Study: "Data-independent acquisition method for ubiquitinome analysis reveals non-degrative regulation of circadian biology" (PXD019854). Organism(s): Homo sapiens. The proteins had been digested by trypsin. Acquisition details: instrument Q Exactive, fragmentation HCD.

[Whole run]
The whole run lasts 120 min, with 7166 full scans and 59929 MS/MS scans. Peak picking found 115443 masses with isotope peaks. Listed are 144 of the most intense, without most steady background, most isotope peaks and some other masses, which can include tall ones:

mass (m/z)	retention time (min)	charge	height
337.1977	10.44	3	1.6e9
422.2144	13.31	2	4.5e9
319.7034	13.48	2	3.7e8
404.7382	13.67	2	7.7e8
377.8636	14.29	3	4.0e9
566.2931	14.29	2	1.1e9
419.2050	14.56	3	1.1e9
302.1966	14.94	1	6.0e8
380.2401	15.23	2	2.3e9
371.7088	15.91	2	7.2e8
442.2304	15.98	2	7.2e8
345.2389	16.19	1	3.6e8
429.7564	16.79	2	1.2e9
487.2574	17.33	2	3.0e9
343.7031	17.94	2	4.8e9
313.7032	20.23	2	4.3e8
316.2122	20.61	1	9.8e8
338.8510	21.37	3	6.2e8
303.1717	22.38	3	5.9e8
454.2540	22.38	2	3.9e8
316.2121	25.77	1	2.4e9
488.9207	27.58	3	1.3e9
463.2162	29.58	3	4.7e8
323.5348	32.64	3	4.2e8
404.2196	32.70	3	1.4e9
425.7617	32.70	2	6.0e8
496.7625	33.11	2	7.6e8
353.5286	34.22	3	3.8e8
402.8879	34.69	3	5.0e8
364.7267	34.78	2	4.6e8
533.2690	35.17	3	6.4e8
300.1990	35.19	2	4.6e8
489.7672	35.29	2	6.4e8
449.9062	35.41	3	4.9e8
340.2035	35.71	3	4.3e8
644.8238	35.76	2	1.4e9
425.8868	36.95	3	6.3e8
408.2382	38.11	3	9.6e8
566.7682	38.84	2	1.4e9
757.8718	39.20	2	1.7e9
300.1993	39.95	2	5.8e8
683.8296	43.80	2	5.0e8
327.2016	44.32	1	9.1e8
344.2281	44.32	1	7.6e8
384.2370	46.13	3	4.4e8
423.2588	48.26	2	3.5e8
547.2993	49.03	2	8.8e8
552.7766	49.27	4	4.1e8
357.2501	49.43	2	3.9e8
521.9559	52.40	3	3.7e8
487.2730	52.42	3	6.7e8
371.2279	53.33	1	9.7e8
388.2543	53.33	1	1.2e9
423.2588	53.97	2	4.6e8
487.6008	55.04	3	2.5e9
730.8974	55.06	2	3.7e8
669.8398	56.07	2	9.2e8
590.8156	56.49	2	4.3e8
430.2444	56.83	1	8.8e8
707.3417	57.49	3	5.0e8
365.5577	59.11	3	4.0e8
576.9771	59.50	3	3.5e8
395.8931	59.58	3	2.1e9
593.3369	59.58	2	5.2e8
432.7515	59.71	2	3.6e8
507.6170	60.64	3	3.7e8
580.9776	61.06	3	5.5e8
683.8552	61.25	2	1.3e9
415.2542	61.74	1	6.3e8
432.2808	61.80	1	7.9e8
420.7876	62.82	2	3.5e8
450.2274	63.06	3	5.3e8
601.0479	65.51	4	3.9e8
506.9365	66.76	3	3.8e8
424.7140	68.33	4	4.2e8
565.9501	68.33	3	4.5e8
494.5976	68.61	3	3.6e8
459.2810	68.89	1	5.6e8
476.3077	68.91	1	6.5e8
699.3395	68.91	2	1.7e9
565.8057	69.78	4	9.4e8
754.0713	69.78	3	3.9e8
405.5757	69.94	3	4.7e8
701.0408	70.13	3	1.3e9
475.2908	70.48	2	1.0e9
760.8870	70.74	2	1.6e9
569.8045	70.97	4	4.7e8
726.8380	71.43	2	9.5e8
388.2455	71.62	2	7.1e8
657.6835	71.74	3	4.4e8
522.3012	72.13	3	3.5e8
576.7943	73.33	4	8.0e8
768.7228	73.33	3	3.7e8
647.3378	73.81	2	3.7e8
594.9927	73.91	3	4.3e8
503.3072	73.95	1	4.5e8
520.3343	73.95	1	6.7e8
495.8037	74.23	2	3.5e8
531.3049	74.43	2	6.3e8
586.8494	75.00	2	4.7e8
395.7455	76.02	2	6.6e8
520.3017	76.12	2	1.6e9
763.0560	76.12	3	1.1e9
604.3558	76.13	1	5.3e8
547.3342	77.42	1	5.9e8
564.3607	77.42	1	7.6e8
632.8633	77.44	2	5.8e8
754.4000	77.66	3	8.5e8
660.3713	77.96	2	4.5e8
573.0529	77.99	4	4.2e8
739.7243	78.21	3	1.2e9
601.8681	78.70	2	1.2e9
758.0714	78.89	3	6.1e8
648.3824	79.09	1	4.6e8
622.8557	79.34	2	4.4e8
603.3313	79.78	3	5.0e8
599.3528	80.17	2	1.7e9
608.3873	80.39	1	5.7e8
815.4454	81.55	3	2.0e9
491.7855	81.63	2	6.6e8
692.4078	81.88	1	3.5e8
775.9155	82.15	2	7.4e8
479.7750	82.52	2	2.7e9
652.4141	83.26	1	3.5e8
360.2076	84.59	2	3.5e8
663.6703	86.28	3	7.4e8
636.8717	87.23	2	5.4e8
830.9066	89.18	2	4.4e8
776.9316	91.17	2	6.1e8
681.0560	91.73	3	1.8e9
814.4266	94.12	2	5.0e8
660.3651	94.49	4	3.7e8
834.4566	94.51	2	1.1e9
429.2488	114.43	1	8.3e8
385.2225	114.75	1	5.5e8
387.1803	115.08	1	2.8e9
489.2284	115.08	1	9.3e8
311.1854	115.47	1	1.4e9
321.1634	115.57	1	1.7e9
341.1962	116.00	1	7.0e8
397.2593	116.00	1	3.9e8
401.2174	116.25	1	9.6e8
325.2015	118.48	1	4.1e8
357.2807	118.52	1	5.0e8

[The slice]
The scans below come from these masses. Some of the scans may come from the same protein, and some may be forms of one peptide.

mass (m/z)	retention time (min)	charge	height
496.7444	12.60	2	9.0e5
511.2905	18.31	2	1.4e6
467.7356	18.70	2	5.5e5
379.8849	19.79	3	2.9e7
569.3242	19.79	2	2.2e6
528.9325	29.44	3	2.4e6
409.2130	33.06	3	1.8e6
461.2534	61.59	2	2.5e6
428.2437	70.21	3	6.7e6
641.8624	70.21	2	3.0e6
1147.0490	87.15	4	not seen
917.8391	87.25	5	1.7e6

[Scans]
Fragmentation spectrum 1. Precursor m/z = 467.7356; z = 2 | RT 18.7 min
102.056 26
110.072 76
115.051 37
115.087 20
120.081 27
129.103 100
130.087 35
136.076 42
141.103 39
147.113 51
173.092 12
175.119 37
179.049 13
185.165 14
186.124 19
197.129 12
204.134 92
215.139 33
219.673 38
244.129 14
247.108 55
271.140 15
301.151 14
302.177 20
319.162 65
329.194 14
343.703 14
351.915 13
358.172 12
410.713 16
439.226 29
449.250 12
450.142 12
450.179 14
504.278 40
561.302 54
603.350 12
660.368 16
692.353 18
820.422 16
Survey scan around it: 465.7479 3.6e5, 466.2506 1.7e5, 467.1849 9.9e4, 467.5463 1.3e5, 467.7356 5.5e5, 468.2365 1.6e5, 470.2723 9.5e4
Possible peptides:
- [Gln->pyro-Glu]-QYVK[GG]DGK, confident
Matched peaks:
y1-18 129.103
y1-17 130.087
Imm-Y 136.076
y1 147.113
y2-18 186.124
y2 204.134
a2 247.108
y3-18 301.151
y3 319.162
y4 561.302
y5 660.368

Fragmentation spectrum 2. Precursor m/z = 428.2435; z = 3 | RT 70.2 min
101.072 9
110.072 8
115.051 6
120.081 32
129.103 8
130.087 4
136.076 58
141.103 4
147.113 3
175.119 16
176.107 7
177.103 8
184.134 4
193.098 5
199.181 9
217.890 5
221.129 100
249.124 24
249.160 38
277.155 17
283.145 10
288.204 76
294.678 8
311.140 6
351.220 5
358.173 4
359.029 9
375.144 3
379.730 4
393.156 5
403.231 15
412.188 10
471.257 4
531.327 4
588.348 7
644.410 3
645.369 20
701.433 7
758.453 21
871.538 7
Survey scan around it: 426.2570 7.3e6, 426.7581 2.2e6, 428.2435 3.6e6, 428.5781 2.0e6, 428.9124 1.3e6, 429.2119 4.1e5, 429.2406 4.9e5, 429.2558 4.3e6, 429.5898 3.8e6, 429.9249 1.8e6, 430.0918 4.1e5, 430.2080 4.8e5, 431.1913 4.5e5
Possible peptides:
- TFYLIK[GG]DIR, confident
Matched peaks:
Imm-F 120.081
Imm-Y 136.076
y1 175.119
a2 221.129
b2 249.124
int(YL-28) 249.160
int(YL) 277.155
int(FY-28) 283.145
y2 288.204
int(FY) 311.140
int(K[GG]D) 358.173
y5^2 379.730
y3 403.231
b3 412.188
int(IK[GG]D) 471.257
y4 645.369
y5 758.453
y6 871.538

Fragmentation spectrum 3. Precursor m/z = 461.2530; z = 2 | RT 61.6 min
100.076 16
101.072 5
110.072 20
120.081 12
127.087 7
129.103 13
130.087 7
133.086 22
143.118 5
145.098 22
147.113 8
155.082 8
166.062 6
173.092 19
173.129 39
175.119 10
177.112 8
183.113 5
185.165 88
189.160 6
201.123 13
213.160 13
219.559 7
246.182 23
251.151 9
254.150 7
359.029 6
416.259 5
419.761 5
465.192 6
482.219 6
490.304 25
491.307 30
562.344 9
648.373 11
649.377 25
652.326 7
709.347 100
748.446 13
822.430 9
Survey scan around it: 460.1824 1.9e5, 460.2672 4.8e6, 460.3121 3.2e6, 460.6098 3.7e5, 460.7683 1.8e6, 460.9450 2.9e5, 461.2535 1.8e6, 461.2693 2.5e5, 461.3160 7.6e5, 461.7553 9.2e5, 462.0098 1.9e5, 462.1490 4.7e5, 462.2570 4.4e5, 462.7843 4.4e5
Possible peptides:
- VIGGIC[Carbamidomethyl]FR, confident
Matched peaks:
Imm-F 120.081
y1 175.119
a2 185.165
b2 213.160
y3-17 465.192
y3 482.219
y5 652.326
y6 709.347
y7 822.430

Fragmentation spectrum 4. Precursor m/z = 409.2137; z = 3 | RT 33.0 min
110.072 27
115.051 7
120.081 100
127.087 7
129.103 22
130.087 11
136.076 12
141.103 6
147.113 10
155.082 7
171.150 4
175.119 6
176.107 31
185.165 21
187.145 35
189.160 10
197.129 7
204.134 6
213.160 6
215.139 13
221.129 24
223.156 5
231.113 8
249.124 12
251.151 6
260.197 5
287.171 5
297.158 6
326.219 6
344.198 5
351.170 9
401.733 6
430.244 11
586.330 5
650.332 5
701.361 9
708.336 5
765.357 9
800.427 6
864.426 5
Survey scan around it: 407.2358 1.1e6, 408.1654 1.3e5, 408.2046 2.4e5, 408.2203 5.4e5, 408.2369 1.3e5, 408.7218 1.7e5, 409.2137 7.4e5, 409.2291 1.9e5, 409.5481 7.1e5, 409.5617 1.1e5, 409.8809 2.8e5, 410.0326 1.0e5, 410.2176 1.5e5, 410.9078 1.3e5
Possible peptides:
- FTIVDGK[GG]M[Oxidation]GK, confident
Matched peaks:
Imm-F 120.081
y1-18 129.103
y1-17 130.087
y1 147.113
int(IV-28) 185.165
int(TI-28) 187.145
int(TI-18) 197.129
y2 204.134
int(IV) 213.160
int(TI) 215.139
a2 221.129
b2-18 231.113
b2 249.124
y3-64 287.171
y4^2 297.158
b3-18 344.198
y3 351.170
y5-64 586.330
y5 650.332
y6-64 701.361
y6 765.357
y7-64 800.427
y7 864.426

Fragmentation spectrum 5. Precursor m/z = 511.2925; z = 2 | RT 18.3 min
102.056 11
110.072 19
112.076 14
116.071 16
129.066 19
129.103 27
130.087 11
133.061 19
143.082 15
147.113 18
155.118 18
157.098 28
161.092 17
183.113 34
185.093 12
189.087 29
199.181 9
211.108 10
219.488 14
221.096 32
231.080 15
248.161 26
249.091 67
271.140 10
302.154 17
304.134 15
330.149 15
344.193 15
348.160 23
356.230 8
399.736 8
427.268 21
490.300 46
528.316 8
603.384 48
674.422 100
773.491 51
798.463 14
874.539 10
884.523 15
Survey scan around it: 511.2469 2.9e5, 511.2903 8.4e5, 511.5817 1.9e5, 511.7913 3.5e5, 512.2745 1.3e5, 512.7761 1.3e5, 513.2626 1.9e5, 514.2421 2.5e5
Possible peptides:
- M[Oxidation]TVALK[GG]TK, confident
Matched peaks:
y1-18 129.103
y1-17 130.087
y1 147.113
b2-64 185.093
a2 221.096
b2-18 231.080
y2 248.161
b2 249.091
b3-18 330.149
int(K[GG]T) 344.193
b3 348.160
int(LK[GG]) 356.230
int(ALK[GG]) 427.268
y3 490.300
int(ALK[GG]T) 528.316
y4 603.384
y5 674.422
y6 773.491
y7 874.539

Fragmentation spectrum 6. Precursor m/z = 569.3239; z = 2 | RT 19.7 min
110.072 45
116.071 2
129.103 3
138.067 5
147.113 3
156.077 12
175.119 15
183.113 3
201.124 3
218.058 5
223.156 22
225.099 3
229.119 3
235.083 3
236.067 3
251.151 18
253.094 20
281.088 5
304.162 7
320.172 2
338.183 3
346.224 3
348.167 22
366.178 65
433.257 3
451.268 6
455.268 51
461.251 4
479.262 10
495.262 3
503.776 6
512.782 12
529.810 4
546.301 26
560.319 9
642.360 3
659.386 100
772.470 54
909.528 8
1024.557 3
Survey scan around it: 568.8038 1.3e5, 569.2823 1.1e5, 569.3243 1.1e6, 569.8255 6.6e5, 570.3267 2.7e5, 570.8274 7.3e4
Possible peptides:
- LDHIIK[GG]ER, confident
Matched peaks:
Imm-H 110.072
y1 175.119
a2 201.124
int(HI-28) 223.156
int(DH-28) 225.099
b2 229.119
int(HI) 251.151
int(DH) 253.094
y2 304.162
a3 338.183
b3-18 348.167
b3 366.178
a4 451.268
y6^2 455.268
b4-18 461.251
b4 479.262
y7-18^2 503.776
y7^2 512.782
y3 546.301
precursor-18^2 560.319
y4-17 642.360
y4 659.386
y5 772.470
y6 909.528
y7 1024.557

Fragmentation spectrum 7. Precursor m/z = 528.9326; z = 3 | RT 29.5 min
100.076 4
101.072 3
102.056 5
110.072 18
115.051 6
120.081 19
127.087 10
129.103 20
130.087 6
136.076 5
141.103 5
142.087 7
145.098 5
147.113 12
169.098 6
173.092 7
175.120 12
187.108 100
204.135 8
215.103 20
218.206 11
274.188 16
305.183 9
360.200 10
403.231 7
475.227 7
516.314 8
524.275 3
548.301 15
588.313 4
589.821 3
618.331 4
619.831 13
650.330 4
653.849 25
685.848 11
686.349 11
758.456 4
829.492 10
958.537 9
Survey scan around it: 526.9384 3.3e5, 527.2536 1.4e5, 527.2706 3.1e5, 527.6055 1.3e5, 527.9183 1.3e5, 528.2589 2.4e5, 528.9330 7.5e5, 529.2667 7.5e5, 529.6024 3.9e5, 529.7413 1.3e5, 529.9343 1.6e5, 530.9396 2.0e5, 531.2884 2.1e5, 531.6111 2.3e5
Possible peptides:
- DVAGM[Oxidation]HEAK[GG]LEVR, confident
Matched peaks:
Imm-E 102.056
Imm-H 110.072
y1 175.120
a2 187.108
b2 215.103
y2 274.188
y3 403.231
y4 516.314
y8^2 548.301
y10-64^2 618.331
y10^2 650.330
y11-64^2 653.849
y11^2 685.848
y11^2 isotope 686.349
y5 758.456
y6 829.492
y7 958.537

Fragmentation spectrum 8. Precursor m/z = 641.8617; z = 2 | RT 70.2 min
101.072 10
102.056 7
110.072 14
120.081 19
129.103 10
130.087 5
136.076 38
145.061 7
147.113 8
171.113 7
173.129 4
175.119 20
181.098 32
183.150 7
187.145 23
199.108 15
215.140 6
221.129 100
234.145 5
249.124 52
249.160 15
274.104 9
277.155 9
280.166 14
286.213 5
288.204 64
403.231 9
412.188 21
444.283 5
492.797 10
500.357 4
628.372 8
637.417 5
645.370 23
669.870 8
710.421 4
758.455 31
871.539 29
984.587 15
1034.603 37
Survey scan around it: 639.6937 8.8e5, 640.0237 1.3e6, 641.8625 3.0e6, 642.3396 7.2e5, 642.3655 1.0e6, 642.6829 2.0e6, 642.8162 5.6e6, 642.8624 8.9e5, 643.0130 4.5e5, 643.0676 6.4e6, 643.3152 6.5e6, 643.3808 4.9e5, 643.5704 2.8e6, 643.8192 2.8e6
The same neutral mass as scan 2, at another charge and at about the same time. The peaks in common include scan 2's b2, b3, y1, y2, y3, y4, y5 and y6.
Possible peptides:
- TFYLIK[GG]DIR, confident
Matched peaks:
Imm-F 120.081
Imm-Y 136.076
y1 175.119
a2 221.129
b2 249.124
int(YL-28) 249.160
int(YL) 277.155
y2 288.204
y3 403.231
b3 412.188
y4 645.370
y5 758.455
y6 871.539
y7 1034.603

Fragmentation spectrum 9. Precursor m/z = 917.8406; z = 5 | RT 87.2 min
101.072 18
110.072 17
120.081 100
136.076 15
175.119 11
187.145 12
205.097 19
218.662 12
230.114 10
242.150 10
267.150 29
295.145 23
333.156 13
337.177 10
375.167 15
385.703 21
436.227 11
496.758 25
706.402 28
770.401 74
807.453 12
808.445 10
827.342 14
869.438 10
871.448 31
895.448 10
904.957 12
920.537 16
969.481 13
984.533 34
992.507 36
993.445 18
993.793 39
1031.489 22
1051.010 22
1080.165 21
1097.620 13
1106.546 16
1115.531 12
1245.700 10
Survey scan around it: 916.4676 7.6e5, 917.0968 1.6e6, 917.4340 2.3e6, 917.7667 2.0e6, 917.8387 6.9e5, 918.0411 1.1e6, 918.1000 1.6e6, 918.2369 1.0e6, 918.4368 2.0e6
Possible peptides:
- FFVVDC[Carbamidomethyl]RPAEQYNAGHLSTAFHLDSDLM[Oxidation]LQNPSEFAQSVK, possible
Matched peaks:
Imm-Q 101.072
Imm-H 110.072
Imm-F 120.081
Imm-Y 136.076
a2 267.150
b2 295.145
y9^2 496.758
y8 895.448
y9 992.507
b28^3 1080.165
y10 1106.546
Further peaks fit a co-eluting peptide: FGSTQEYEAC[Carbamidomethyl]FGQFILTPHIM[Oxidation]TR [z=3] - y1 175.119, b2 205.097, y6 770.401, y7 871.448, y8 984.533, y9 1097.620

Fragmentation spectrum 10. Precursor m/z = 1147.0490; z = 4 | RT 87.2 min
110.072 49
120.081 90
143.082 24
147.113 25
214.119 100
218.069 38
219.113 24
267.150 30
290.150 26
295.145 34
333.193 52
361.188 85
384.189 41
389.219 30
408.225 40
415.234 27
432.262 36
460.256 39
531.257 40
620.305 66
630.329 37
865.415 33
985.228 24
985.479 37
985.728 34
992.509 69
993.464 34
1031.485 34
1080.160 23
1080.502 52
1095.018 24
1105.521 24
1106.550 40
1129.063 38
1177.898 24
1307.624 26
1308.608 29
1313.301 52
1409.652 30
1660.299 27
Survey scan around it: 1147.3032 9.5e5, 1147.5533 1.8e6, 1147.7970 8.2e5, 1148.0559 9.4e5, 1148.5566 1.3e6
Possible peptides:
- FFVVDC[Carbamidomethyl]RPAEQYNAGHLSTAFHLDSDLM[Oxidation]LQNPSEFAQSVK, possible
- AAAFVTSPPVNPDPTTADHLTC[Carbamidomethyl]LLSSGDLQVTGSAHC[Carbamidomethyl]TFTTAQK, unlikely
Another sequence also explains some of the peaks.
Matched peaks (top candidate):
Imm-H 110.072
Imm-F 120.081
y1 147.113
a2 267.150
b2 295.145
y9 992.509
b26^3 993.464
b28^3 1080.160
b28^3 isotope 1080.502
y10 1106.550

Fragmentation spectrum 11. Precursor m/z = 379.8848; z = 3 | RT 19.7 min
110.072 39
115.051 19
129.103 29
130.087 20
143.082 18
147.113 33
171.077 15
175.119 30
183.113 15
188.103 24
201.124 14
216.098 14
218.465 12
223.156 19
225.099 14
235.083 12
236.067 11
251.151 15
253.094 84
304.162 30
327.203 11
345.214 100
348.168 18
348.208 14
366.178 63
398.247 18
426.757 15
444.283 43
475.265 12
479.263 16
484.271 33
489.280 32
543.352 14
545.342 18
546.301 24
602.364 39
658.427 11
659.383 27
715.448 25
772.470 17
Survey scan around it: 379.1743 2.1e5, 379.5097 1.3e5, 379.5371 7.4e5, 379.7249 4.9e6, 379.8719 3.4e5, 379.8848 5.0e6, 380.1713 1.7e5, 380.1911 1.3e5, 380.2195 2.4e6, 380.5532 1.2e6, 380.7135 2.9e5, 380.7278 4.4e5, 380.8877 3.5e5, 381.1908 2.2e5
Same neutral mass as scan 6, in a different charge state and at about the same time. Recurring here: that scan's b3, b4, y1, y2, y3, y4 and y5.
Possible peptides:
- LDHIIK[GG]ER, confident
Matched peaks:
Imm-H 110.072
y1 175.119
a2 201.124
y2 304.162
b3-18 348.168
b3 366.178
b4 479.263
y3 546.301
y4 659.383
y5 772.470

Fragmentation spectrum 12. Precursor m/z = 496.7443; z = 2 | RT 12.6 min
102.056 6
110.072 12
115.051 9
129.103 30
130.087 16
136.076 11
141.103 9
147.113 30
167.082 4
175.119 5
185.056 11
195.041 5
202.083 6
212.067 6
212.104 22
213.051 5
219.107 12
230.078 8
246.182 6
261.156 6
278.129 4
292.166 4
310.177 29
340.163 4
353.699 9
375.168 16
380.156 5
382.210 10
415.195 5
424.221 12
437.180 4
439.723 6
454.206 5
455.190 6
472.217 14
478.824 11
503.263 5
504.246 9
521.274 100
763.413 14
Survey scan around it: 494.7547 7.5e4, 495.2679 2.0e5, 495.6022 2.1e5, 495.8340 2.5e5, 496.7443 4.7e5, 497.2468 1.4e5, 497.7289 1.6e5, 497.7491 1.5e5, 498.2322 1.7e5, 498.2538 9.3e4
Possible peptides:
- DNK[GG]PNYK, probable
Matched peaks:
y1-18 129.103
y1-17 130.087
Imm-Y 136.076
y1 147.113
a2 202.083
b2-18 212.067
int(PN) 212.104
b2-17 213.051
b2 230.078
y2-18 292.166
y2 310.177
int(PNY) 375.168
y5^2 382.210
y3 424.221
b3-18 454.206
b3-17 455.190
b3 472.217
y4-18 503.263
y4-17 504.246
y4 521.274
y5 763.413

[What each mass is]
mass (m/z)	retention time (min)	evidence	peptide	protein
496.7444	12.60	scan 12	DNK[GG]PNYK	PES1
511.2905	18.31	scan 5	M[Oxidation]TVALK[GG]TK	TBC1D23
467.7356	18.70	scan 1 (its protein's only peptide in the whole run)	[Gln->pyro-Glu]-QYVK[GG]DGK	PPA2 (rests on one peptide)
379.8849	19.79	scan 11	LDHIIK[GG]ER	PES1
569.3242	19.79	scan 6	LDHIIK[GG]ER	PES1
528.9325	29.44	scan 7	DVAGM[Oxidation]HEAK[GG]LEVR	SPG7
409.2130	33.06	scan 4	FTIVDGK[GG]M[Oxidation]GK	SPG7
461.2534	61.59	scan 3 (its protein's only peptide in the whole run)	VIGGIC[Carbamidomethyl]FR	KAT2A (or a close relative) (rests on one peptide)
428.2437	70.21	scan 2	TFYLIK[GG]DIR	PES1
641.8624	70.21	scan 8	TFYLIK[GG]DIR	PES1
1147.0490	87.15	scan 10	FFVVDC[Carbamidomethyl]RPAEQYNAGHLSTAFHLDSDLM[Oxidation]LQNPSEFAQSVK (uncertain)	TBC1D23, if the peptide is right
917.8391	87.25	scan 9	FFVVDC[Carbamidomethyl]RPAEQYNAGHLSTAFHLDSDLM[Oxidation]LQNPSEFAQSVK (uncertain)	TBC1D23, if the peptide is right

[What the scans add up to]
- Scans 2, 6, 8, 11 and 12: 3 peptides of Pescadillo homolog (PES1, O00541). These scans cover residues 63-71 and 109-123 of its 588 residues.
- Scans 4 and 7: 2 peptides of Mitochondrial inner membrane m-AAA protease component paraplegin (SPG7, Q9UQ90). These scans cover residues 295-304 and 310-322 of its 795 residues.